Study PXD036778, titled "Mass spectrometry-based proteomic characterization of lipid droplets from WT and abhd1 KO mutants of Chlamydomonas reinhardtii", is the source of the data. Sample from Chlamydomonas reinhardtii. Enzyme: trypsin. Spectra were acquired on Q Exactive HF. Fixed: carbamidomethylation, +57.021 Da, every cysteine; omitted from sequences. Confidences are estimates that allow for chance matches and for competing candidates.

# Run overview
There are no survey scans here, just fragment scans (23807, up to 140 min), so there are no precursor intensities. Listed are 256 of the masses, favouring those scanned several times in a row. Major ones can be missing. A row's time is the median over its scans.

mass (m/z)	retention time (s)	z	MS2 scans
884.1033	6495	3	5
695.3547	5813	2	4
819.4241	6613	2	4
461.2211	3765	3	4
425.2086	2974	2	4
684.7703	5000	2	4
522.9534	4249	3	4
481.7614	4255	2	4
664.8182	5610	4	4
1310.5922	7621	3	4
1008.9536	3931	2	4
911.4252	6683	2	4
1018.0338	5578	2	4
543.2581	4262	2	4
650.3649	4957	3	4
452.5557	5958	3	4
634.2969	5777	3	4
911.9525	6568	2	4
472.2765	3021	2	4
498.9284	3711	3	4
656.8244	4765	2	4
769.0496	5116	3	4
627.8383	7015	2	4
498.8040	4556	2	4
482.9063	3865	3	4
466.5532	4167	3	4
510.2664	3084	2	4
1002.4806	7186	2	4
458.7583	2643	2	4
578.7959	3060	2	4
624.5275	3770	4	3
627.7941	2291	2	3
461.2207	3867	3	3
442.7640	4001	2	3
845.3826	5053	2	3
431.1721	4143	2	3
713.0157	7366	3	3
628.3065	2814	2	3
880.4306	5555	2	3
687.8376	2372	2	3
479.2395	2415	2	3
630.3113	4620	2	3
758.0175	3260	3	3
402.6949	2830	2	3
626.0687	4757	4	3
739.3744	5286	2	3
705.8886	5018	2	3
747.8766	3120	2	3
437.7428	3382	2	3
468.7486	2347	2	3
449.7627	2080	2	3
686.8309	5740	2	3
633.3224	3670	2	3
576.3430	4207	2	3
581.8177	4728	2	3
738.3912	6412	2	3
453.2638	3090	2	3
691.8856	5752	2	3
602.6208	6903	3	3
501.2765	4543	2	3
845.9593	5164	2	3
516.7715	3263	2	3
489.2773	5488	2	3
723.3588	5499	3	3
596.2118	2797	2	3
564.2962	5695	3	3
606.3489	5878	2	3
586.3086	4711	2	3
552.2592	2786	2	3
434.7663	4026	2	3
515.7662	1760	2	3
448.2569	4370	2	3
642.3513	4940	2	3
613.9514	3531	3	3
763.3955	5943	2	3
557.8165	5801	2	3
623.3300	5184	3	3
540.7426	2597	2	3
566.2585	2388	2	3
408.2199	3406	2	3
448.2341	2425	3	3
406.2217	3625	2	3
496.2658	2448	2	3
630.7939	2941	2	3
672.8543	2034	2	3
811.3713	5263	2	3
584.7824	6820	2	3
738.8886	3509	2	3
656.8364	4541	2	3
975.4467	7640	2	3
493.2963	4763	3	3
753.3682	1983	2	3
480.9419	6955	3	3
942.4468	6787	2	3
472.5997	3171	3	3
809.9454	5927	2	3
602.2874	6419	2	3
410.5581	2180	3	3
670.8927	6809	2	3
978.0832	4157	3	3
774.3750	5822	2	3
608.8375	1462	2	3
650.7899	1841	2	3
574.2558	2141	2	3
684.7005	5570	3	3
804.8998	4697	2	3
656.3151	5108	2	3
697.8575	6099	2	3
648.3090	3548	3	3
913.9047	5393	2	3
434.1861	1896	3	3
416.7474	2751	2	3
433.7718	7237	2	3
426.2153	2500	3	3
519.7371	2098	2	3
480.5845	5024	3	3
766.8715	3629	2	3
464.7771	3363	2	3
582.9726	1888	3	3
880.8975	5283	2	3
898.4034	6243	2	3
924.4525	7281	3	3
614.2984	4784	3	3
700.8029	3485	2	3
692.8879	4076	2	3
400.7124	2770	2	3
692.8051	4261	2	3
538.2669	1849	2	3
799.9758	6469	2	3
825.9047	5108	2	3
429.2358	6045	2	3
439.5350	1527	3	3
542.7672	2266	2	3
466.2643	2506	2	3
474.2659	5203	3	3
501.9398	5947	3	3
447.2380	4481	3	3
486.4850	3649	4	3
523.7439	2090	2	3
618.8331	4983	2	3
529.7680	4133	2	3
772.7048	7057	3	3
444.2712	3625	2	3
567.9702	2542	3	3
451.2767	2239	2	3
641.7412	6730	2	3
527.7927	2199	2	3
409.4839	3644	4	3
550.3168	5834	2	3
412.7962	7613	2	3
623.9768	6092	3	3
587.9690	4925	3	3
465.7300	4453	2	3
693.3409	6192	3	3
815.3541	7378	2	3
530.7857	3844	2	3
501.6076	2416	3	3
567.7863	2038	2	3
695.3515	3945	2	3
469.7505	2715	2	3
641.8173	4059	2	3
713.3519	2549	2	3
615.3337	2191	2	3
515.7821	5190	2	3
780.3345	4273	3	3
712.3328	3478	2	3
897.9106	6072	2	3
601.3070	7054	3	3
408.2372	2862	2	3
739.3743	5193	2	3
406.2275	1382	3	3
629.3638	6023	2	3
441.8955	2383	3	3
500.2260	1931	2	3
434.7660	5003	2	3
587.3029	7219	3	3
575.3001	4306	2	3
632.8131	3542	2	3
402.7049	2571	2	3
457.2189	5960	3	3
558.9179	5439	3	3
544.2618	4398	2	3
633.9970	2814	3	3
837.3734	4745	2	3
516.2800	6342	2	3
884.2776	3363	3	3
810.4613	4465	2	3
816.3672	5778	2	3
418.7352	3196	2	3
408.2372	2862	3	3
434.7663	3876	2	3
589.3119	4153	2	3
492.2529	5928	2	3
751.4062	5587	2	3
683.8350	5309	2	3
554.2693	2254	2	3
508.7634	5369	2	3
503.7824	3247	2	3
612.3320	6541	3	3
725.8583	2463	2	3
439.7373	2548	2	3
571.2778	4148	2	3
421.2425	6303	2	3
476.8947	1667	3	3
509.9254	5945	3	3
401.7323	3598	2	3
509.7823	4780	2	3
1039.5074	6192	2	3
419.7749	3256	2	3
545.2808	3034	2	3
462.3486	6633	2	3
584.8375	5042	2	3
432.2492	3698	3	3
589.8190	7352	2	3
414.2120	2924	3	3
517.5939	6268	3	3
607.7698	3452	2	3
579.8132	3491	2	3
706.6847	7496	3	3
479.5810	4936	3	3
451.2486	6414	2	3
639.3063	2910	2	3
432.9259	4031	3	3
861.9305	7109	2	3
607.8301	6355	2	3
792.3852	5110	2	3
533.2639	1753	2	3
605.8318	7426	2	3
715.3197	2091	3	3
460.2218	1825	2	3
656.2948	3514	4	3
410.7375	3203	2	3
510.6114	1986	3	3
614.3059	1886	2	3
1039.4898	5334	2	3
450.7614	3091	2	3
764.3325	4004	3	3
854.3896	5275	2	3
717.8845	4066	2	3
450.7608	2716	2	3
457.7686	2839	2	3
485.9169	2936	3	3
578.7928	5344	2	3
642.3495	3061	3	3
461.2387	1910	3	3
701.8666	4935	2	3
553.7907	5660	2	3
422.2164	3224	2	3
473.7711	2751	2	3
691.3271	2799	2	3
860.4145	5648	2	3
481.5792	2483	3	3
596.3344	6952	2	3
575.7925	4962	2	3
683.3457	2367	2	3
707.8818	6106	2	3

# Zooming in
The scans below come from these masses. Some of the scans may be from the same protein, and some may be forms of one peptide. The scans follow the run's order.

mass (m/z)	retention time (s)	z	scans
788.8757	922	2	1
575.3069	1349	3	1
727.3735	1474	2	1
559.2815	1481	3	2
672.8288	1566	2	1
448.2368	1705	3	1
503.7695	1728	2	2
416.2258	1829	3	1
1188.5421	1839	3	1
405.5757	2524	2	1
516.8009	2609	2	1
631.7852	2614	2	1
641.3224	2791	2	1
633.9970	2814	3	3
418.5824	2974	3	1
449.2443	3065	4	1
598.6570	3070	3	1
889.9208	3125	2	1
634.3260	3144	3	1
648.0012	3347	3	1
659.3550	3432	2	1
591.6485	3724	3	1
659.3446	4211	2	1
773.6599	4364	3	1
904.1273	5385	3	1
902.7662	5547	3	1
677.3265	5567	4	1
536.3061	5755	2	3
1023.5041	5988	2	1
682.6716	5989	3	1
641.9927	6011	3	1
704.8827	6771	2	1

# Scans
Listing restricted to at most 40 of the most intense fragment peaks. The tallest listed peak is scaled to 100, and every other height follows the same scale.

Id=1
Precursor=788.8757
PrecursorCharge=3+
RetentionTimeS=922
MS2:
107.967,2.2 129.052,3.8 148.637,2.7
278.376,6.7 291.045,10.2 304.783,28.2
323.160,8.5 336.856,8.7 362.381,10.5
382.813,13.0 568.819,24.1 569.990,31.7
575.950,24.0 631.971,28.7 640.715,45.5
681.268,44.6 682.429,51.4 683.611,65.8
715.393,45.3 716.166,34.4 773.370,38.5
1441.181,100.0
Peak labels: -
Proposed peptides: no confident match

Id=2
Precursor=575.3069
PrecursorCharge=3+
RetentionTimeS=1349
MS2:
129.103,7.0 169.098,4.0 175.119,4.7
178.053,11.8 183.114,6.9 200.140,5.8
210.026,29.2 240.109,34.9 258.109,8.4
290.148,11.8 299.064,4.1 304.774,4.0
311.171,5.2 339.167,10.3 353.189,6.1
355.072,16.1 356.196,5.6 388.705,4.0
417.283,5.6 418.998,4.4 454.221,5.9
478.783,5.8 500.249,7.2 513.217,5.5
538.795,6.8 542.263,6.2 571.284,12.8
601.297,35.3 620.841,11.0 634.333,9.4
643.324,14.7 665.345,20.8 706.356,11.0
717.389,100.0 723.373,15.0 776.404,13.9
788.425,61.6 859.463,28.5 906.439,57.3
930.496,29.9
Peak labels:
* 417.28 = y4
* 717.39 = y8
* 788.43 = y9 +A
* 859.46 = y10 +A
* 930.50 = y11 +A
* 620.84 = y15^2
* 356.20 = b3 +QVQ
* 723.37 = b7
* 129.10 = y1-H2O
* 339.17 = b3-NH3
* 634.33 = b6-H2O
* 706.36 = b7-NH3
* 776.40 = b8-H2O
* 200.14 = a2
* 169.10 = PA internal
* 311.17 = PAAA internal
Proposed peptides: {"QVQQPAAAAAAGGGEKAAK": "90%"}
Protein: Glycerol-3-phosphate acyltransferase (CHLRE_06g273250v5, H9CTH0)

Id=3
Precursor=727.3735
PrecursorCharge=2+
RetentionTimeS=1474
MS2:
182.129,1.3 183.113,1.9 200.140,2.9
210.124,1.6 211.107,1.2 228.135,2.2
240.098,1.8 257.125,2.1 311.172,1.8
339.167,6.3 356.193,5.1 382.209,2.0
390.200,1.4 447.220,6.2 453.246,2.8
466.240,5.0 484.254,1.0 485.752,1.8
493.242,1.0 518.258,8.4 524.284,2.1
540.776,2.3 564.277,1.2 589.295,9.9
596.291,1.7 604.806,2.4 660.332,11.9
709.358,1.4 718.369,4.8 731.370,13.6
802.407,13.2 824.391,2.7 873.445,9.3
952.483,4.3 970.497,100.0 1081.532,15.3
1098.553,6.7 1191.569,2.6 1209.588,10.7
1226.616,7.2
Against scan 2, this peptide measures about 270.17 Da lighter. Shared peaks include scan 2's b3. Moved by the same mass, divided by the ion's charge: scan 2's y8 to 447.22 (y5 here), y9 to 518.26 (y6 here), y10 to 589.30 (y7 here), y11 to 660.33 (y8 here), y15^2 to 485.75 (y12^2 here).
Peak labels:
* 390.20 = y4
* 447.22 = y5 +G
* 518.26 = y6 +A
* 589.30 = y7 +A
* 660.33 = y8 +A
* 731.37 = y9 +A
* 802.41 = y10 +A
* 873.45 = y11 +A
* 970.50 = y12 +P
* 485.75 = y12^2
* 1098.55 = y13 +Q
* 1226.62 = y14 +Q
* 228.14 = b2 +QV
* 356.19 = b3 +Q
* 484.25 = b4 +Q
* 952.48 = y12-H2O
* 1081.53 = y13-NH3
* 540.78 = y13-H2O^2
* 1209.59 = y14-NH3
* 604.81 = y14-H2O^2
* 210.12 = b2-H2O
* 211.11 = b2-NH3
* 339.17 = b3-NH3
* 466.24 = b4-H2O
* 564.28 = b5-NH3
* 200.14 = a2
* 718.37 = parent-H2O^2
* 257.13 = QQ internal
* 311.17 = PAAA internal
* 382.21 = PAAAA internal
* 453.25 = VQQP internal
Proposed peptides: {"QVQQPAAAAAAGGGEK": "99%"}
Protein: Glycerol-3-phosphate acyltransferase (CHLRE_06g273250v5, H9CTH0)

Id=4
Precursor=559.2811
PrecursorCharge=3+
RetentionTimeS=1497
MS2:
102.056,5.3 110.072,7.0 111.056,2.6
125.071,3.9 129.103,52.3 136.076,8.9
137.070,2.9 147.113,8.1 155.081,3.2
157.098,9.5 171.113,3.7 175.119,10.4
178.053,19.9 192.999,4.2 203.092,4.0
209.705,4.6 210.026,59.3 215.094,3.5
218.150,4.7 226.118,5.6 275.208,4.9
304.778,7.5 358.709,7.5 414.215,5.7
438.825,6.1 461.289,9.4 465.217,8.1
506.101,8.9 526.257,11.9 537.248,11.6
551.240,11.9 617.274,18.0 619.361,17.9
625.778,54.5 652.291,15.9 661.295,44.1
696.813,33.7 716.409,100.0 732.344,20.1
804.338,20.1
Peak labels:
* 147.11 = y1 +K
* 275.21 = y2 +K
* 461.29 = y3 +W
* 619.36 = y5 +TG
* 716.41 = y6 +P
* 358.71 = y6^2
* 157.10 = b2 +GV
* 129.10 = a2
* 102.06 = E immonium
Proposed peptides: {"GVADKSGSEEPTGWKK": "90%"}
Protein: Glycerol-3-phosphate acyltransferase (CHLRE_06g273250v5, H9CTH0)

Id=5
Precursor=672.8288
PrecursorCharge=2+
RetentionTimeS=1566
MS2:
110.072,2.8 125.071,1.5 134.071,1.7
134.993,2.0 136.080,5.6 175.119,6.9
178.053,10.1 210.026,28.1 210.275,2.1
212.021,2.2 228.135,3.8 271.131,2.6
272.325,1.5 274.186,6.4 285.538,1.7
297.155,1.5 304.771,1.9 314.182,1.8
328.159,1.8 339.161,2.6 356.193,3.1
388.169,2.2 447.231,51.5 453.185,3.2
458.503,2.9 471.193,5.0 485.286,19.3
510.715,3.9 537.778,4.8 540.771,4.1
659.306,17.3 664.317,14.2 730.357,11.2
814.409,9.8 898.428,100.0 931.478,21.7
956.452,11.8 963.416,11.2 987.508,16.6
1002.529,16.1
Peak labels:
* 175.12 = y1 +R
* 447.23 = y4 +GTN
* 659.31 = y6 +PD
* 730.36 = y7 +A
* 537.78 = y10^2 +TSR
* 271.13 = b2 +(+42.01)-VE
* 898.43 = b8
* 956.45 = y9-NH3
* 664.32 = parent-NH3^2
Proposed peptides: {"(+42.01)-VETSRAPDGTNR": "90%"}
Protein: Glycerol-3-phosphate acyltransferase (CHLRE_06g273250v5, H9CTH0)

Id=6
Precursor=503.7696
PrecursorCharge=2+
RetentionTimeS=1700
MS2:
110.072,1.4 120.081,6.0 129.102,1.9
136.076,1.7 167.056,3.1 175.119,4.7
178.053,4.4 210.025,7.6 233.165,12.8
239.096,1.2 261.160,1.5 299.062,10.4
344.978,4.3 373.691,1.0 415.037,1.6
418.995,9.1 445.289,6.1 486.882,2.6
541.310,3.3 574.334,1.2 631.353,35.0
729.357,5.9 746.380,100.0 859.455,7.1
Peak labels:
* 175.12 = y1 +R
* 574.33 = y6
* 631.35 = y7 +G
* 746.38 = y8 +D
* 373.69 = y8^2
* 261.16 = b2 +FL
* 729.36 = y8-NH3
* 233.17 = a2
* 120.08 = F immonium
Proposed peptides: {"FLDGVAASAR": "99%"}
Protein: Uncharacterized protein (CHLRE_01g026300v5, A0A2K3E6G1)

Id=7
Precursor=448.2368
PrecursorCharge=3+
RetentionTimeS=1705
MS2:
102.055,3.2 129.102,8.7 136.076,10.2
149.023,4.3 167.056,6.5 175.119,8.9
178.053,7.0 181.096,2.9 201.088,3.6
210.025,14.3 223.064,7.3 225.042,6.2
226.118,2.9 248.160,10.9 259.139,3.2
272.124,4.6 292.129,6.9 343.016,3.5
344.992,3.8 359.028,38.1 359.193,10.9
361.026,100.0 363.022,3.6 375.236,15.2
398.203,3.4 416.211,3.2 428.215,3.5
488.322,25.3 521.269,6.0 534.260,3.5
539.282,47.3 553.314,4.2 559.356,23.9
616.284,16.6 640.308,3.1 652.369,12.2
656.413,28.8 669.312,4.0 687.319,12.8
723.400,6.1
Peak labels:
* 175.12 = y1 +R
* 375.24 = y3 +VT
* 488.32 = y4 +L
* 559.36 = y5 +A
* 656.41 = y6 +P
* 259.14 = y2-NH3
* 102.06 = E immonium
Proposed peptides: {"ADKDQEPALVTR": "90%"}
Protein: Glycerol-3-phosphate acyltransferase (CHLRE_06g273250v5, H9CTH0)

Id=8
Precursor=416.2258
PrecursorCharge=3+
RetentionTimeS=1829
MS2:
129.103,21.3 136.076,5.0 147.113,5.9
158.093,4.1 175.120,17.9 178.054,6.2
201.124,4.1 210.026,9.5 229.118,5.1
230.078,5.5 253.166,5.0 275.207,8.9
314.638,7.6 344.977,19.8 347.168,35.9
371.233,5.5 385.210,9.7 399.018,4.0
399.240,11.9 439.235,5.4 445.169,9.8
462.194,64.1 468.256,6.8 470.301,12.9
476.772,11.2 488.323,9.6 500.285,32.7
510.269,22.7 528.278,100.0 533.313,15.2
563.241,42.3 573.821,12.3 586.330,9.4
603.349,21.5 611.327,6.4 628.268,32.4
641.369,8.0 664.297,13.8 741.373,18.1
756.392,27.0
Peak labels:
* 175.12 = y1 +R
* 347.17 = y3 +GD
* 462.19 = y4 +N(+0.98)
* 563.24 = y5 +T
* 664.30 = y6 +T
* 371.23 = b3 +LKE
* 470.30 = b4 +V
* 158.09 = y1-NH3
* 445.17 = y4-NH3
Proposed peptides: {"LKEVLTTN(+0.98)GDR": "99%"}
Protein: ADP-ribosylglycohydrolase (CHLRE_11g477950v5, A0A2K3D8I0)

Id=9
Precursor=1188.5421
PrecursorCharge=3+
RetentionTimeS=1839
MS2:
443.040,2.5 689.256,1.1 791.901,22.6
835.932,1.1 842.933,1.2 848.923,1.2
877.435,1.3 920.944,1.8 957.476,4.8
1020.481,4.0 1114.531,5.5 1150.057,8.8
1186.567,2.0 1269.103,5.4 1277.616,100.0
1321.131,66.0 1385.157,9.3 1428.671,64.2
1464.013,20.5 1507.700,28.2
Peak labels: -
Proposed peptides: unassigned

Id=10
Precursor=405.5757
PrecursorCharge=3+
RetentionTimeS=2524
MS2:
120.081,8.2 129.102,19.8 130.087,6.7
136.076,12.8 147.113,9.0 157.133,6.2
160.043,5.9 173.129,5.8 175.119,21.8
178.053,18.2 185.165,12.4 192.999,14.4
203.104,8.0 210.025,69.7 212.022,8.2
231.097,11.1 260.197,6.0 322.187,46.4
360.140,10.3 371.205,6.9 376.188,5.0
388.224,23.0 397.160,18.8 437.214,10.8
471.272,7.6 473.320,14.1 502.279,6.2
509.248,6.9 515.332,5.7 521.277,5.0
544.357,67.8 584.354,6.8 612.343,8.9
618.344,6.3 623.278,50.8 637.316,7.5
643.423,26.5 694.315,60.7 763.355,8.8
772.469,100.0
Peak labels:
* 175.12 = y1 +R
* 473.32 = y4 +AKV
* 544.36 = y5 +A
* 643.42 = y6 +V
* 772.47 = y7 +E
* 471.27 = b9^2
* 185.17 = a2
* 360.14 = TEE internal
Proposed peptides: {"LVTEEVAAKVR": "90%"}
Protein: Uridine 5'-monophosphate synthase (CHLRE_01g048950v5, A0A2K3E7W9)

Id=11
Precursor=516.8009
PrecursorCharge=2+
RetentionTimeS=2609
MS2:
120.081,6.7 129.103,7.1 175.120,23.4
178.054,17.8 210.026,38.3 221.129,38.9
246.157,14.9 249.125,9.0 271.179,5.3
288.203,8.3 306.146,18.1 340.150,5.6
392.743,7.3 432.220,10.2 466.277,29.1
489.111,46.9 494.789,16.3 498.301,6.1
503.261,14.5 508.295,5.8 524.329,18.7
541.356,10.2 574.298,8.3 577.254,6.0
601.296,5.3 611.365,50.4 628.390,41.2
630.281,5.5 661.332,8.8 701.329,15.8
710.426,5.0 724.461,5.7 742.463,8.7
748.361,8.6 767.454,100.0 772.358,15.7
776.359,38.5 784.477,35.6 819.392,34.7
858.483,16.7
Peak labels:
* 175.12 = y1 +R
* 541.36 = y4 +RIP
* 271.18 = y4^2
* 628.39 = y5 +S
* 858.48 = b8
* 524.33 = y4-NH3
* 611.37 = y5-NH3
* 508.30 = parent-NH3^2
* 120.08 = F immonium
Proposed peptides: {"SLGFSRIPR": "30%", "PLRNTYIR": "5%", "something else": "65%"}
The fragments do not clearly separate these candidates.
Protein: Galactose oxidase-like Early set domain-containing protein (CHLRE_05g243450v5, A0A2K3DSC2), if the peptide is right
Apparently also in the isolation window: AAVADATGAASSAAADAR (3+, m/z 516.25): y2 246.16, y4 432.22, y6 574.30, y8 748.36, y9 819.39

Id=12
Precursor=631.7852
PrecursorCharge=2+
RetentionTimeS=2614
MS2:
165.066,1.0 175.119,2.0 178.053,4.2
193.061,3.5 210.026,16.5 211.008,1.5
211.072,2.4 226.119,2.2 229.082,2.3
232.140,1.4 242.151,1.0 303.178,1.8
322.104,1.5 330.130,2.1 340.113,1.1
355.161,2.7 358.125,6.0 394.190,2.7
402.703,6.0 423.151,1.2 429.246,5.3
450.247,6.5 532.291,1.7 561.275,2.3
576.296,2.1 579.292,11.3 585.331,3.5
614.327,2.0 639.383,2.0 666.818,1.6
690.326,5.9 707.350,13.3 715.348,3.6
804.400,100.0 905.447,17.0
Peak labels:
* 175.12 = y1 +R
* 232.14 = y2 +G
* 303.18 = y3 +A
* 450.25 = y4 +F
* 579.29 = y5 +E
* 707.35 = y6 +Q
* 804.40 = y7 +P
* 402.70 = y7^2
* 905.45 = y8 +T
* 229.08 = b2 +(+42.01)-EG
* 358.13 = b3 +E
* 561.28 = y5-H2O
* 690.33 = y6-NH3
* 394.19 = y7-NH3^2
* 211.07 = b2-H2O
* 340.11 = b3-H2O
* 330.13 = a3
* 226.12 = PQ internal
* 355.16 = PQE internal
Proposed peptides: {"(+42.01)-EGETPQEFAGR": "85%", "something else": "15%"}
Protein: Glycerol-3-phosphate acyltransferase (CHLRE_06g273250v5, H9CTH0)

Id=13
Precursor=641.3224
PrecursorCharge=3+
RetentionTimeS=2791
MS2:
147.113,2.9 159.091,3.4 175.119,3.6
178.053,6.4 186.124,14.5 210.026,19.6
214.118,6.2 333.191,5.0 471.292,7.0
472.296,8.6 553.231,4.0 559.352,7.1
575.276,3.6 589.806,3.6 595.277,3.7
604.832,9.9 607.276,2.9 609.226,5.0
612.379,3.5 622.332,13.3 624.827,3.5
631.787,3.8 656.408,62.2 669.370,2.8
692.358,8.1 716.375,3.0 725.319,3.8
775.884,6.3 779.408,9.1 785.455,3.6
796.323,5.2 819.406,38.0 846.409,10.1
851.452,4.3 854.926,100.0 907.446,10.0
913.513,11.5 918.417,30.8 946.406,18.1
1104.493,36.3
Relative to scan 7, the neutral mass is about 579.26 Da heavier. The peaks in common include scan 7's y1, y5 and y6.
Peak labels:
* 175.12 = y1 +R
* 559.35 = y5
* 656.41 = y6 +P
* 785.46 = y7 +E
* 913.51 = y8 +Q
* 589.81 = y10^2 +KD(+21.98)
* 775.88 = y14^2
* 819.41 = y15^2 +S
* 854.93 = y16^2 +A
* 214.12 = b2 +NV
* 471.29 = y4-NH3
* 846.41 = y16-NH3^2
* 186.12 = a2
Proposed peptides: {"NVASVSADKDQEPALVTR and a sodium ion in place of a proton (+21.982 Da), position not fixed by the fragments": "90%"}
Protein: Glycerol-3-phosphate acyltransferase (CHLRE_06g273250v5, H9CTH0)

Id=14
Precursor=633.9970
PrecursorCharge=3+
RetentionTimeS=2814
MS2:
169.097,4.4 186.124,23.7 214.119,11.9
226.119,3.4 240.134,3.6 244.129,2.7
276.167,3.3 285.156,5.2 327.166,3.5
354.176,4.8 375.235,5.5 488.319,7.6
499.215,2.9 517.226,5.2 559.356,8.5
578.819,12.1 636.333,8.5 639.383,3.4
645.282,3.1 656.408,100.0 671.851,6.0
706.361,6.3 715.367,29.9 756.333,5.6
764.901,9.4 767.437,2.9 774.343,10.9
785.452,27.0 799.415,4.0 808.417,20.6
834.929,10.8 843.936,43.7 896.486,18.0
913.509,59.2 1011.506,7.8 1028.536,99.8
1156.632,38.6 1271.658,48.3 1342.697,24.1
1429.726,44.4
Relative to scan 13, this peptide measures about 21.98 Da lighter. Shared peaks include that scan's b2, y5, y6, y7 and y8. Shifted by that mass, divided by the ion's charge: scan 13's y10^2 to 578.82, y14^2 to 764.90, y15^2 to 808.42, y16^2 to 843.94.
Peak labels:
* 276.17 = y2 +TR
* 375.24 = y3 +V
* 488.32 = y4 +L
* 559.36 = y5 +A
* 656.41 = y6 +P
* 785.45 = y7 +E
* 913.51 = y8 +Q
* 1028.54 = y9 +D
* 1156.63 = y10 +K
* 578.82 = y10^2
* 1271.66 = y11 +D
* 636.33 = y11^2
* 1342.70 = y12 +A
* 671.85 = y12^2
* 1429.73 = y13 +S
* 715.37 = y13^2
* 764.90 = y14^2 +V
* 808.42 = y15^2 +S
* 843.94 = y16^2 +A
* 214.12 = b2 +NV
* 285.16 = b3 +A
* 639.38 = y6-NH3
* 767.44 = y7-H2O
* 896.49 = y8-NH3
* 1011.51 = y9-NH3
* 706.36 = y13-H2O^2
* 799.42 = y15-H2O^2
* 834.93 = y16-H2O^2
* 354.18 = b4-H2O
* 186.12 = a2
* 169.10 = PA internal
* 244.13 = DK internal
Proposed peptides: {"NVASVSADKDQEPALVTR": "99%"}
Protein: Glycerol-3-phosphate acyltransferase (CHLRE_06g273250v5, H9CTH0)

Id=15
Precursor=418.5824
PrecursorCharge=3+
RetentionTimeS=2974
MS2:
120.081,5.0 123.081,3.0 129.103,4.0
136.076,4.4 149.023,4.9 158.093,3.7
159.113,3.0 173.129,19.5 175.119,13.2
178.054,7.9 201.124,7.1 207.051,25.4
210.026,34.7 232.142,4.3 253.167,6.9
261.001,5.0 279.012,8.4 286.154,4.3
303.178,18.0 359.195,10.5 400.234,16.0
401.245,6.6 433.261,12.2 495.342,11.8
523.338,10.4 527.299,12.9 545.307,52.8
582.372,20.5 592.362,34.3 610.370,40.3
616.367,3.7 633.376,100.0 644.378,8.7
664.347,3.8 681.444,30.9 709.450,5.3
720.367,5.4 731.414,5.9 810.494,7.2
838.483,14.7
Peak labels:
* 175.12 = y1 +R
* 232.14 = y2 +G
* 303.18 = y3 +A
* 545.31 = y5 +EL
* 644.38 = y6 +V
* 731.41 = y7 +S
* 523.34 = b5
* 610.37 = b6 +S
* 838.48 = b8 +VE
* 158.09 = y1-NH3
* 286.15 = y3-NH3
* 527.30 = y5-H2O
* 253.17 = b2-NH3
* 592.36 = b6-H2O
* 495.34 = a5
* 582.37 = a6
Proposed peptides: {"LRPGVSVELAGR": "99%"}
Protein: F-box domain-containing protein (CHLRE_12g515000v5, A0A2K3D3N6)

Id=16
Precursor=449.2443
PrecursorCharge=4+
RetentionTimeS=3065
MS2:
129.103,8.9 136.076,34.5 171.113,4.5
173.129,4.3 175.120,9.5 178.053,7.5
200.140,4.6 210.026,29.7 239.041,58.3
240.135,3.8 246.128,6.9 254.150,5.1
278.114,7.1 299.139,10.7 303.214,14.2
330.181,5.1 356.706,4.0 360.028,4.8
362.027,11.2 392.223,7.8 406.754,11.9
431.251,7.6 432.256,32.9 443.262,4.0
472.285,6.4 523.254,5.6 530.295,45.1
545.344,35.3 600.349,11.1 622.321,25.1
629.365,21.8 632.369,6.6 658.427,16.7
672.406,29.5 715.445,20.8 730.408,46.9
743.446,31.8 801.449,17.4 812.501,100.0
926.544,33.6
Peak labels:
* 175.12 = y1 +R
* 303.21 = y2 +K
* 432.26 = y3 +E
* 545.34 = y4 +I
* 658.43 = y5 +L
* 715.45 = y6 +G
* 812.50 = y7 +P
* 406.75 = y7^2
* 926.54 = y8 +N
* 299.14 = a2
* 171.11 = LG internal
* 278.11 = YN internal
* 136.08 = Y immonium
Proposed peptides: {"YYNLGEKNPGLIEKR": "99%"}
Protein: Glycerol-3-phosphate acyltransferase (CHLRE_06g273250v5, H9CTH0)

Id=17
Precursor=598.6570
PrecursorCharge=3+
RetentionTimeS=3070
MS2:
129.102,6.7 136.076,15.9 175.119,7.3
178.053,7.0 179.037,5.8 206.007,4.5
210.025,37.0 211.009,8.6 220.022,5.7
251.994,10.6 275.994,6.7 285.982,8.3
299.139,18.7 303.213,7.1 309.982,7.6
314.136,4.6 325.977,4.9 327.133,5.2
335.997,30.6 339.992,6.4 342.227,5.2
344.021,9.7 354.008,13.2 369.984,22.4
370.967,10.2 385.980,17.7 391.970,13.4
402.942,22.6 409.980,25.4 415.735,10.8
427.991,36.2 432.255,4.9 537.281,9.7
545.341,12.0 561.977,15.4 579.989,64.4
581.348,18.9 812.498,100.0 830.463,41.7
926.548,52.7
The same neutral mass as scan 16, at another charge and at about the same time. Shared peaks include scan 16's y1, y2, y3, y4, y7 and y8.
Peak labels:
* 175.12 = y1 +R
* 303.21 = y2 +K
* 432.26 = y3 +E
* 545.34 = y4 +I
* 812.50 = y7 +PGL
* 926.55 = y8 +N
* 327.13 = b2 +YY
* 299.14 = a2
* 136.08 = Y immonium
Proposed peptides: {"YYNLGEKNPGLIEKR": "99%"}
Protein: Glycerol-3-phosphate acyltransferase (CHLRE_06g273250v5, H9CTH0)

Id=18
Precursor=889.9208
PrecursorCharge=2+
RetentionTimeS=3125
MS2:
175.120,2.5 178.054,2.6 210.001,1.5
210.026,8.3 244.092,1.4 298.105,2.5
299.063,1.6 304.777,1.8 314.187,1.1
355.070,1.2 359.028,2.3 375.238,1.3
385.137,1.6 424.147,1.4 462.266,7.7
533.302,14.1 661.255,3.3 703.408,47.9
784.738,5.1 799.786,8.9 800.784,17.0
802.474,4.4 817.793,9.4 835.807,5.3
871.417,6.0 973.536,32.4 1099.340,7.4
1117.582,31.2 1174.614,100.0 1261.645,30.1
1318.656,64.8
Peak labels:
* 175.12 = y1 +R
* 375.24 = y3 +SL
* 462.27 = y4 +S
* 533.30 = y5 +A
* 703.41 = y7 +GL
* 802.47 = y8 +V
* 973.54 = y10 +GN
* 1117.58 = y12 +GS
* 1174.61 = y13 +G
* 1261.65 = y14 +S
* 1318.66 = y15 +G
* 298.11 = b3-H2O
* 244.09 = DAG internal
Proposed peptides: {"EDAGSGSGGSGNVGLASSLR isolated at M+1": "99%"}
Protein: Peroxisome biogenesis 22-like (CHLRE_06g283150v5, A0A2K3DPS4)

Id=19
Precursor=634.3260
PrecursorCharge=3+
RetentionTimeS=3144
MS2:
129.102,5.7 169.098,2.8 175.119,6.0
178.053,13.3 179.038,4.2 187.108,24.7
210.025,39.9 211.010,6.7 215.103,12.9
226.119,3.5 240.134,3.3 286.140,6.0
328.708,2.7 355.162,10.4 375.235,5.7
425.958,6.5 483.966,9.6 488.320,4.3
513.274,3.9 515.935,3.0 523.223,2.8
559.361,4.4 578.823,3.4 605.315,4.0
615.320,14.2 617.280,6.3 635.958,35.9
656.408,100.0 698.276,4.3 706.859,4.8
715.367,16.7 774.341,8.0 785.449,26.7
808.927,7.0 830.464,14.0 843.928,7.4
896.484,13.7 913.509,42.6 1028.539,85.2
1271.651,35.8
Relative to scan 14, the neutral mass is about 0.99 Da heavier. The peaks in common include that scan's y6, y7, y8, y9, y10^2, y11, y13^2 and y16^2. Moved by the same mass: that scan's b2 to 215.10, b3 to 286.14.
Peak labels:
* 175.12 = y1 +R
* 375.24 = y3 +VT
* 488.32 = y4 +L
* 559.36 = y5 +A
* 656.41 = y6 +P
* 328.71 = y6^2
* 785.45 = y7 +E
* 913.51 = y8 +Q
* 1028.54 = y9 +D
* 578.82 = y10^2 +K
* 1271.65 = y11 +D
* 715.37 = y13^2 +SA
* 843.93 = y16^2 +ASV
* 215.10 = b2 +N(+0.98)V
* 286.14 = b3 +A
* 896.48 = y8-NH3
* 706.86 = y13-NH3^2
* 355.16 = b4-H2O
* 187.11 = a2
* 169.10 = PA internal
Proposed peptides: {"N(+0.98)VASVSADKDQEPALVTR": "95%"}
Protein: Glycerol-3-phosphate acyltransferase (CHLRE_06g273250v5, H9CTH0)

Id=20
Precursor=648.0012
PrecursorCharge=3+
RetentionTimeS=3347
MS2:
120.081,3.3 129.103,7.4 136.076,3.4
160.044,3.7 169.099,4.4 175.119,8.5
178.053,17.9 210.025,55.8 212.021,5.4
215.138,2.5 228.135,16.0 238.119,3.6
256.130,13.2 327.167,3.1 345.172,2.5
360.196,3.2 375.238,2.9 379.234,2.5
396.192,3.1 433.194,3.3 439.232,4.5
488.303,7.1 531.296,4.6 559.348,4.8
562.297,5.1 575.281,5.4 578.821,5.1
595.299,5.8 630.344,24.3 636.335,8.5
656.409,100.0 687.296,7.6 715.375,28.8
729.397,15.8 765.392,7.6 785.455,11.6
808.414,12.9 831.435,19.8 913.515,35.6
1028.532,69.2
Against scan 14, this peptide measures about 42.01 Da heavier. Shared peaks include that scan's y6, y7, y8, y9, y10^2, y11^2, y13^2 and y15^2. Shifted by that mass: scan 14's b2 to 256.13, b3 to 327.17.
Peak labels:
* 175.12 = y1 +R
* 375.24 = y3 +VT
* 656.41 = y6 +PAL
* 785.46 = y7 +E
* 913.52 = y8 +Q
* 1028.53 = y9 +D
* 578.82 = y10^2 +K
* 636.34 = y11^2 +D
* 715.38 = y13^2 +SA
* 808.41 = y15^2 +SV
* 256.13 = b2 +(+42.01)-NV
* 327.17 = b3 +A
* 238.12 = b2-H2O
* 396.19 = b4-H2O
* 228.14 = a2
* 169.10 = PA internal
Proposed peptides: {"(+42.01)-NVASVSADKDQEPALVTR": "85%", "something else": "15%"}
Protein: Glycerol-3-phosphate acyltransferase (CHLRE_06g273250v5, H9CTH0)

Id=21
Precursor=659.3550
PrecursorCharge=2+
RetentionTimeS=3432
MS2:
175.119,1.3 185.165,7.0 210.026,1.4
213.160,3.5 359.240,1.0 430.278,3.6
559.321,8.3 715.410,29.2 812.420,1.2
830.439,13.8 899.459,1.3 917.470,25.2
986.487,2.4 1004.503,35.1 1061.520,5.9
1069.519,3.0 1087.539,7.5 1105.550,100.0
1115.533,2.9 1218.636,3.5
Peak labels:
* 175.12 = y1 +R
* 359.24 = y3 +AI
* 430.28 = y4 +A
* 559.32 = y5 +E
* 715.41 = y7 +GV
* 830.44 = y8 +D
* 917.47 = y9 +S
* 1004.50 = y10 +S
* 1105.55 = y11 +T
* 1218.64 = y12 +I
* 213.16 = b2 +VI
* 812.42 = y8-H2O
* 899.46 = y9-H2O
* 986.49 = y10-H2O
* 1087.54 = y11-H2O
* 185.17 = a2
Proposed peptides: {"VITSSDGVEAAIR": "99%"}
Protein: ADP-ribosylglycohydrolase (CHLRE_11g477950v5, A0A2K3D8I0)

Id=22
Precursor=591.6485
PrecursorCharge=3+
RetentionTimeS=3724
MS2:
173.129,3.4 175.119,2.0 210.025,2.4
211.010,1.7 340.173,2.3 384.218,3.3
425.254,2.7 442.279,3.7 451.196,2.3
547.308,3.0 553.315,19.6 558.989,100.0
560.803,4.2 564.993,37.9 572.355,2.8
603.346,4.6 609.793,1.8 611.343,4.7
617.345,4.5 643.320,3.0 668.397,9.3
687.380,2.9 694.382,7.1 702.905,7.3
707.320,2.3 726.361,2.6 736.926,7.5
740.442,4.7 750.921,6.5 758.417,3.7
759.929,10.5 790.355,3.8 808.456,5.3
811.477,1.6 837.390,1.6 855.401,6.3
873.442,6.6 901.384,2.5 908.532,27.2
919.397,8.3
Peak labels:
* 175.12 = y1 +R
* 442.28 = y4 +PGL
* 740.44 = y7 +ANL
* 811.48 = y8 +A
* 908.53 = y9 +P
* 668.40 = y13^2
* 609.79 = b11^2
* 425.25 = y4-NH3
* 603.35 = y12-NH3^2
* 702.91 = y14-H3PO4^2
* 759.93 = y15-H3PO4^2
* 340.17 = b3-H3PO4
* 384.22 = b7-H3PO4^2
* 560.80 = b11-H3PO4^2
* 617.35 = b12-H3PO4^2
* 694.38 = b14-H3PO4^2
* 750.92 = b15-H3PO4^2
* 558.99 = parent-H3PO4^3
Proposed peptides: {"RNS(+79.97)LSARPAANLPGLR": "95%"}
Protein: Glycerol-3-phosphate acyltransferase (CHLRE_06g273250v5, H9CTH0)

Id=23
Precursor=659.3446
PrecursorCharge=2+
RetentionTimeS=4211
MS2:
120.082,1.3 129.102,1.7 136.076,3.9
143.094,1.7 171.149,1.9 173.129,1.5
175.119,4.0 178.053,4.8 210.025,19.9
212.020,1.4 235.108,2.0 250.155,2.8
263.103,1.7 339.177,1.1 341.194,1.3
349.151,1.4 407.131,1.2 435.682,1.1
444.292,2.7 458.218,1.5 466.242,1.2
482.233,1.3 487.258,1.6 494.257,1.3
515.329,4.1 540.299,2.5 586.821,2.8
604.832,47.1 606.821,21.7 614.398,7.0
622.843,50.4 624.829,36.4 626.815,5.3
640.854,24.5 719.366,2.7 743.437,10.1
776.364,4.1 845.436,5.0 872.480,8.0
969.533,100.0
Peak labels:
* 175.12 = y1 +R
* 444.29 = y4 +GLV
* 515.33 = y5 +A
* 614.40 = y6 +V
* 743.44 = y7 +E
* 872.48 = y8 +E
* 969.53 = y9 +P
* 349.15 = b3 +YGQ
* 540.30 = y10-H2O^2
* 136.08 = Y immonium
Proposed peptides: {"YGQPEEVAGLVR": "99%"}
Protein: 3-oxoacyl-[acyl-carrier-protein] reductase (CHLRE_03g172000v5, Q84X75)

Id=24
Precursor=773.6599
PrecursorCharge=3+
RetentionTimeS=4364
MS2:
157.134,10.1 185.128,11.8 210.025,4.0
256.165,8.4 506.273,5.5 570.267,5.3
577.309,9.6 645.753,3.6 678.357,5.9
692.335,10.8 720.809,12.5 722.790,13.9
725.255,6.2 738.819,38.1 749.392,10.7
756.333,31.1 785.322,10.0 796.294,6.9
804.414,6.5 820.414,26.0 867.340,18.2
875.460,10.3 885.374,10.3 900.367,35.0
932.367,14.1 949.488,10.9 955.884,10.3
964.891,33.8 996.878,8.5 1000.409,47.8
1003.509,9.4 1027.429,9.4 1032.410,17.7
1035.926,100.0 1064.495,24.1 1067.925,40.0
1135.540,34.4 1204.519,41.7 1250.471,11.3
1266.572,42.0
Peak labels:
* 570.27 = y4
* 756.33 = y6 +GE
* 885.37 = y7 +E
* 1000.41 = y8 +D
* 932.37 = y16^2
* 996.88 = y17^2 +E
* 1032.41 = y18^2 +A
* 1067.93 = y19^2 +A
* 185.13 = b2 +AL
* 256.17 = b3 +A
* 506.27 = y4-CH4SO
* 692.34 = y6-CH4SO
* 1204.52 = y11-CH4SO
* 900.37 = y16-CH4SO^2
* 964.89 = y17-CH4SO^2
* 1035.93 = y19-CH4SO^2
* 157.13 = a2
Proposed peptides: {"ALAAETEVEDGPNDEGEM(+15.99)FTR + a sodium ion in place of a proton (+21.982 Da) (site open)": "40%", "something else": "60%"}
Protein: Cytochrome c1 (cyc1, Q9FQ96), if the peptide is right

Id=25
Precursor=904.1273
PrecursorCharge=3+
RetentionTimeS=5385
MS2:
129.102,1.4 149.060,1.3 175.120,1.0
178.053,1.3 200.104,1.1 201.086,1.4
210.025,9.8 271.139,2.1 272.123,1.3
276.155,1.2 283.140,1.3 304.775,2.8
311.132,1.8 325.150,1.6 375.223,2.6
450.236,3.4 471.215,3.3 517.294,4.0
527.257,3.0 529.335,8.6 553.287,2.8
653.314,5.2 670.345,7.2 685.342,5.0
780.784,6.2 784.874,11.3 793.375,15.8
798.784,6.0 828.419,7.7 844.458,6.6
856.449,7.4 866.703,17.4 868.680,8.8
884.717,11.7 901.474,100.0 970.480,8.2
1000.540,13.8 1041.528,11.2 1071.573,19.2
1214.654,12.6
Peak labels:
* 276.16 = y2 +EK
* 375.22 = y3 +V
* 517.29 = y5 +AA
* 844.46 = y8 +AQQ
* 901.47 = y9 +G
* 1000.54 = y10 +V
* 1071.57 = y11 +A
* 272.12 = b3 +AAE
* 471.22 = b5 +AQ
* 670.35 = b7 +KA
* 828.42 = b9 +AS
* 450.24 = b10^2 +A
* 970.48 = b11 +A
* 1041.53 = b12 +A
* 685.34 = b15^2 +EQA
* 784.87 = b17^2 +QA
* 129.10 = y1-H2O
* 325.15 = b4-H2O
* 653.31 = b7-NH3
* 200.10 = AQ internal
* 201.09 = AE internal
* 271.14 = AQA internal
Proposed peptides: {"AAEAQKAASAAAEQAQAAAVGAQQAAVEK": "99%"}
Protein: ADP-ribosylglycohydrolase (CHLRE_11g477950v5, A0A2K3D8I0)

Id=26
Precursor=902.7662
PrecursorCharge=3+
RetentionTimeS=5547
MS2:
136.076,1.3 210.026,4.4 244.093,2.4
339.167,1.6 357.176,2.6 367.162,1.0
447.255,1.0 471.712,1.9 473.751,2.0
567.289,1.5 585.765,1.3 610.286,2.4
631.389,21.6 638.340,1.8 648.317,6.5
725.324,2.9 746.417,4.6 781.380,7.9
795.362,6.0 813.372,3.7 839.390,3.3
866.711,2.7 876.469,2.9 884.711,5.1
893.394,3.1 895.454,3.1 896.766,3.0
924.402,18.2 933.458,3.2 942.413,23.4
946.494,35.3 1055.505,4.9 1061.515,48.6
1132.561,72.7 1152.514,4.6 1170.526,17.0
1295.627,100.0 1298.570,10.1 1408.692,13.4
Peak labels:
* 631.39 = y5
* 746.42 = y6 +D
* 946.49 = y8 +AE
* 473.75 = y8^2
* 1061.52 = y9 +D
* 1132.56 = y10 +A
* 1295.63 = y11 +Y
* 648.32 = y11^2
* 1408.69 = y12 +L
* 813.37 = b8
* 942.41 = b9 +E
* 471.71 = b9^2
* 1055.51 = b10 +I
* 1170.53 = b11 +D
* 585.77 = b11^2
* 1298.57 = b12 +Q
* 367.16 = b4-H2O
* 610.29 = b6-H2O
* 795.36 = b8-H2O
* 924.40 = b9-H2O
* 1152.51 = b11-H2O
* 896.77 = parent-H2O^3
* 244.09 = DQ internal
* 357.18 = IDQ internal
* 136.08 = Y immonium
Proposed peptides: {"EGPTKDNAEIDQLYADAEDQRLSK": "90%"}
Protein: Glycerol-3-phosphate acyltransferase (CHLRE_06g273250v5, H9CTH0)

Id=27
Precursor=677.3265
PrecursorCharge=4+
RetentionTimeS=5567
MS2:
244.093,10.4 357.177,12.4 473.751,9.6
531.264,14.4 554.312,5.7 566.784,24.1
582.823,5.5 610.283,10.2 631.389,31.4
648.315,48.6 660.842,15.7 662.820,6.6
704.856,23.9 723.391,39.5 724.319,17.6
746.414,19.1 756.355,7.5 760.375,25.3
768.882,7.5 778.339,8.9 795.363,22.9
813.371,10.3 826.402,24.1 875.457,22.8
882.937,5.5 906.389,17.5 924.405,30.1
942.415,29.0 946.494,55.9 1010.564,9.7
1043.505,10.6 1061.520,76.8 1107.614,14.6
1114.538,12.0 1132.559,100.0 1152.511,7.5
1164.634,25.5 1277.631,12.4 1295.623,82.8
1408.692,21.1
Same neutral mass as scan 26, in a different charge state and at about the same time. Recurring here: scan 26's y5, y6, y8, y8^2, y9, y10, y11 and y11^2.
Peak labels:
* 631.39 = y5
* 746.41 = y6 +D
* 875.46 = y7 +E
* 946.49 = y8 +A
* 473.75 = y8^2
* 1061.52 = y9 +D
* 531.26 = y9^2
* 1132.56 = y10 +A
* 566.78 = y10^2
* 1295.62 = y11 +Y
* 648.32 = y11^2
* 704.86 = y12^2 +L
* 768.88 = y13^2 +Q
* 826.40 = y14^2 +D
* 882.94 = y15^2 +I
* 813.37 = b8
* 942.42 = b9 +E
* 1043.51 = y9-H2O
* 1114.54 = y10-H2O
* 760.38 = y13-NH3^2
* 610.28 = b6-H2O
* 724.32 = b7-H2O
* 795.36 = b8-H2O
* 924.41 = b9-H2O
* 1152.51 = b11-H2O
* 244.09 = DQ internal
* 357.18 = IDQ internal
Proposed peptides: {"EGPTKDNAEIDQLYADAEDQRLSK": "99%"}
Protein: Glycerol-3-phosphate acyltransferase (CHLRE_06g273250v5, H9CTH0)

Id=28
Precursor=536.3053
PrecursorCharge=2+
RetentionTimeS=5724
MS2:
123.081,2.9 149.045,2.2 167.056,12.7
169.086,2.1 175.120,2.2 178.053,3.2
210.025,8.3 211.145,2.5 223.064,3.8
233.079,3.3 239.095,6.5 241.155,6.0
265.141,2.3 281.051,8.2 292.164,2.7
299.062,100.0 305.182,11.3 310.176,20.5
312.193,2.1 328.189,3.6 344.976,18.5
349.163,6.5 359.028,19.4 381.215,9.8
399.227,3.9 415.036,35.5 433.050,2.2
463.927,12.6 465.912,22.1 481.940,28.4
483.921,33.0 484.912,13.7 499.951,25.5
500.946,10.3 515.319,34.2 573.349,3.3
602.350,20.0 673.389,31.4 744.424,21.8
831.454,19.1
Peak labels: -
Proposed peptides: unidentified

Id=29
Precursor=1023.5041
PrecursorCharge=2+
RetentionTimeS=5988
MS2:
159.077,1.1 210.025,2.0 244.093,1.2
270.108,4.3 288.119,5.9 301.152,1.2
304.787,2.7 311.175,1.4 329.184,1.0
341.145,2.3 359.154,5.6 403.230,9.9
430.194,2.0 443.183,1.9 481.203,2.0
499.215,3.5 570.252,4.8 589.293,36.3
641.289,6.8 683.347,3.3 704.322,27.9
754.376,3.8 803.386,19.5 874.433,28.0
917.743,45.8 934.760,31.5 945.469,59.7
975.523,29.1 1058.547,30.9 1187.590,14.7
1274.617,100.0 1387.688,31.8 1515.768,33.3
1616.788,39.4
Peak labels:
* 403.23 = y5
* 589.29 = y7 +GE
* 704.32 = y8 +D
* 803.39 = y9 +V
* 874.43 = y10 +A
* 945.47 = y11 +A
* 1058.55 = y12 +I
* 1187.59 = y13 +E
* 1274.62 = y14 +S
* 1387.69 = y15 +L
* 1515.77 = y17 +GA
* 1616.79 = y18 +T
* 159.08 = b2 +AS
* 288.12 = b3 +E
* 359.15 = b4 +A
* 430.19 = b5 +A
* 329.18 = y4-NH3
* 270.11 = b3-H2O
* 341.15 = b4-H2O
* 570.25 = b7-H2O
* 641.29 = b8-H2O
* 754.38 = b9-H2O
* 244.09 = GEG internal
* 301.15 = AATG internal
Proposed peptides: {"ASEAATGALSEIAAVDGEGGAAK": "99%"}
Protein: ADP-ribosylglycohydrolase (CHLRE_11g477950v5, A0A2K3D8I0)

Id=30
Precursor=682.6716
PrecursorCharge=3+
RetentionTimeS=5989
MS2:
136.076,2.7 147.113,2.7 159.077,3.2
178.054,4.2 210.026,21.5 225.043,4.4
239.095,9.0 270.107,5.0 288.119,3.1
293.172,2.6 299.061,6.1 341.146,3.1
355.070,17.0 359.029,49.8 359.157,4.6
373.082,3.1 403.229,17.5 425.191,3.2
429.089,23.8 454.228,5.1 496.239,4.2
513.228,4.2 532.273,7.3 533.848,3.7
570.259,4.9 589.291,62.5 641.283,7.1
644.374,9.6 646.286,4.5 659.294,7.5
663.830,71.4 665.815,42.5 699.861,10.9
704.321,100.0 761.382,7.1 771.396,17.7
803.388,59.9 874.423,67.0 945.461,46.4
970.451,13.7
The same neutral mass as scan 29, in a different charge state and at about the same time. The peaks in common include scan 29's b3, b4, y5, y7, y8, y9, y10 and y11.
Peak labels:
* 147.11 = y1 +K
* 403.23 = y5
* 532.27 = y6 +E
* 589.29 = y7 +G
* 704.32 = y8 +D
* 803.39 = y9 +V
* 874.42 = y10 +A
* 945.46 = y11 +A
* 159.08 = b2 +AS
* 288.12 = b3 +E
* 359.16 = b4 +A
* 659.29 = b8
* 270.11 = b3-H2O
* 341.15 = b4-H2O
* 513.23 = b6-H2O
* 570.26 = b7-H2O
* 641.28 = b8-H2O
* 970.45 = b11-H2O
Proposed peptides: {"ASEAATGALSEIAAVDGEGGAAK": "99%"}
Protein: ADP-ribosylglycohydrolase (CHLRE_11g477950v5, A0A2K3D8I0)

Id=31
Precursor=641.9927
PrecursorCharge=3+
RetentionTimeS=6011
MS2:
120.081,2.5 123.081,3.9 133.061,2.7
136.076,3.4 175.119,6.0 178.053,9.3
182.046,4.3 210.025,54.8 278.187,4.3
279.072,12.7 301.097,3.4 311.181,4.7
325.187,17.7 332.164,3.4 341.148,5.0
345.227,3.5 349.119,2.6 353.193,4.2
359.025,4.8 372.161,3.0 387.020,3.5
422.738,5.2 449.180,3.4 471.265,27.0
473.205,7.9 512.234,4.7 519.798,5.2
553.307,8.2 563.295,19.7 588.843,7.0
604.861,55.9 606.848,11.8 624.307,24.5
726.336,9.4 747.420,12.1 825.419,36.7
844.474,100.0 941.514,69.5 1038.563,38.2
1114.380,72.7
Peak labels:
* 175.12 = y1 +R
* 747.42 = y7
* 844.47 = y8 +P
* 422.74 = y8^2
* 941.51 = y9 +P
* 471.27 = y9^2
* 1038.56 = y10 +P
* 519.80 = y10^2
* 473.21 = b4
* 120.08 = F immonium
Proposed peptides: {"DM(+15.99)PIVQDAPPPGGFPTIR": "90%"}
Protein: NADH dehydrogenase [ubiquinone] 1 alpha subcomplex subunit 13 (CHLRE_16g664600v5, Q6UP32)

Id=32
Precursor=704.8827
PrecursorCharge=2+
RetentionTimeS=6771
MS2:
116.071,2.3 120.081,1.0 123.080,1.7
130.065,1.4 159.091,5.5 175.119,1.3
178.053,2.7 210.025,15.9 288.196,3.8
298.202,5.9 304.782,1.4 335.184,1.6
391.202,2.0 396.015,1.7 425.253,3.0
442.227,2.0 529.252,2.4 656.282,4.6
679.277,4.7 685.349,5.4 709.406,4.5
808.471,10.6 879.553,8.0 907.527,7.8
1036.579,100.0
Peak labels:
* 116.07 = y1 +P
* 709.41 = b7
* 808.47 = b8 +V
* 907.53 = b9 +V
* 1036.58 = b10 +E
* 159.09 = W immonium
Proposed peptides: {"AAARPELVVEWAP": "90%"}
Protein: F-box domain-containing protein (CHLRE_12g515000v5, A0A2K3D3N6)

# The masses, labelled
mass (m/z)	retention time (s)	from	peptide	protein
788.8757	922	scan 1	unknown	-
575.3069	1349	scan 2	QVQQPAAAAAAGGGEKAAK	Glycerol-3-phosphate acyltransferase (H9CTH0)
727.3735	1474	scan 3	QVQQPAAAAAAGGGEK	Glycerol-3-phosphate acyltransferase (H9CTH0)
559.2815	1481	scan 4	GVADKSGSEEPTGWKK	Glycerol-3-phosphate acyltransferase (H9CTH0)
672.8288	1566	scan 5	(+42.01)-VETSRAPDGTNR	Glycerol-3-phosphate acyltransferase (H9CTH0)
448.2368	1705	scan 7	ADKDQEPALVTR	Glycerol-3-phosphate acyltransferase (H9CTH0)
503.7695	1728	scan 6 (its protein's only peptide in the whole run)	FLDGVAASAR	Uncharacterized protein (A0A2K3E6G1) (rests on one peptide)
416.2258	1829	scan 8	LKEVLTTN(+0.98)GDR	ADP-ribosylglycohydrolase (A0A2K3D8I0)
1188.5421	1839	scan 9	unknown	-
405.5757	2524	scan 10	LVTEEVAAKVR	Uridine 5'-monophosphate synthase (A0A2K3E7W9)
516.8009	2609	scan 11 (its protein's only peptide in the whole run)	SLGFSRIPR (only a guess)	Galactose oxidase-like Early set domain-containing protein (A0A2K3DSC2), if the peptide is right (rests on one peptide)
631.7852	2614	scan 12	(+42.01)-EGETPQEFAGR	Glycerol-3-phosphate acyltransferase (H9CTH0)
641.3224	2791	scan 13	NVASVSADKDQEPALVTR + a sodium ion in place of a proton (+21.982 Da) (site open)	Glycerol-3-phosphate acyltransferase (H9CTH0)
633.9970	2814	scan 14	NVASVSADKDQEPALVTR	Glycerol-3-phosphate acyltransferase (H9CTH0)
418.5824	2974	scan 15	LRPGVSVELAGR	F-box domain-containing protein (A0A2K3D3N6)
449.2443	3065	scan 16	YYNLGEKNPGLIEKR	Glycerol-3-phosphate acyltransferase (H9CTH0)
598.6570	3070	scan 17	YYNLGEKNPGLIEKR	Glycerol-3-phosphate acyltransferase (H9CTH0)
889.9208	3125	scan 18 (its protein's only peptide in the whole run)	EDAGSGSGGSGNVGLASSLR isolated at M+1	Peroxisome biogenesis 22-like (A0A2K3DPS4) (rests on one peptide)
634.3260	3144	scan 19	N(+0.98)VASVSADKDQEPALVTR	Glycerol-3-phosphate acyltransferase (H9CTH0)
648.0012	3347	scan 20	(+42.01)-NVASVSADKDQEPALVTR	Glycerol-3-phosphate acyltransferase (H9CTH0)
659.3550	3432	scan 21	VITSSDGVEAAIR	ADP-ribosylglycohydrolase (A0A2K3D8I0)
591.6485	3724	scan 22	RNS(+79.97)LSARPAANLPGLR	Glycerol-3-phosphate acyltransferase (H9CTH0)
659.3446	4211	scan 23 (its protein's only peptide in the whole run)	YGQPEEVAGLVR	3-oxoacyl-[acyl-carrier-protein] reductase (Q84X75) (rests on one peptide)
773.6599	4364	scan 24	ALAAETEVEDGPNDEGEM(+15.99)FTR + a sodium ion in place of a proton (+21.982 Da) (site open) (only a guess)	cyc1, if the peptide is right
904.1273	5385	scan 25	AAEAQKAASAAAEQAQAAAVGAQQAAVEK	ADP-ribosylglycohydrolase (A0A2K3D8I0)
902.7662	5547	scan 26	EGPTKDNAEIDQLYADAEDQRLSK	Glycerol-3-phosphate acyltransferase (H9CTH0)
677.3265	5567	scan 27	EGPTKDNAEIDQLYADAEDQRLSK	Glycerol-3-phosphate acyltransferase (H9CTH0)
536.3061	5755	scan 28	unknown	-
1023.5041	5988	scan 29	ASEAATGALSEIAAVDGEGGAAK	ADP-ribosylglycohydrolase (A0A2K3D8I0)
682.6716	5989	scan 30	ASEAATGALSEIAAVDGEGGAAK	ADP-ribosylglycohydrolase (A0A2K3D8I0)
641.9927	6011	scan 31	DM(+15.99)PIVQDAPPPGGFPTIR	NADH dehydrogenase [ubiquinone] 1 alpha subcomplex subunit 13 (Q6UP32)
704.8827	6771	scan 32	AAARPELVVEWAP	F-box domain-containing protein (A0A2K3D3N6)

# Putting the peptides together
- Scans 2, 3, 4, 5, 7, 12, 13, 14, 16, 17, 19, 20, 22, 26 and 27: 10 peptides of Glycerol-3-phosphate acyltransferase (CHLRE_06g273250v5, H9CTH0). These scans cover residues 2-71, 351-361, 383-397 and 412-446 of its 456 residues.
- Scans 8, 21, 25, 29 and 30: 4 peptides of ADP-ribosylglycohydrolase (CHLRE_11g477950v5, A0A2K3D8I0). These scans cover residues 34-44, 197-209, 569-597 and 950-972 of its 1011 residues.
- Scans 15 and 32: 2 peptides of F-box domain-containing protein (CHLRE_12g515000v5, A0A2K3D3N6). These scans cover residues 512-523 and 1012-1024 of its 1024 residues.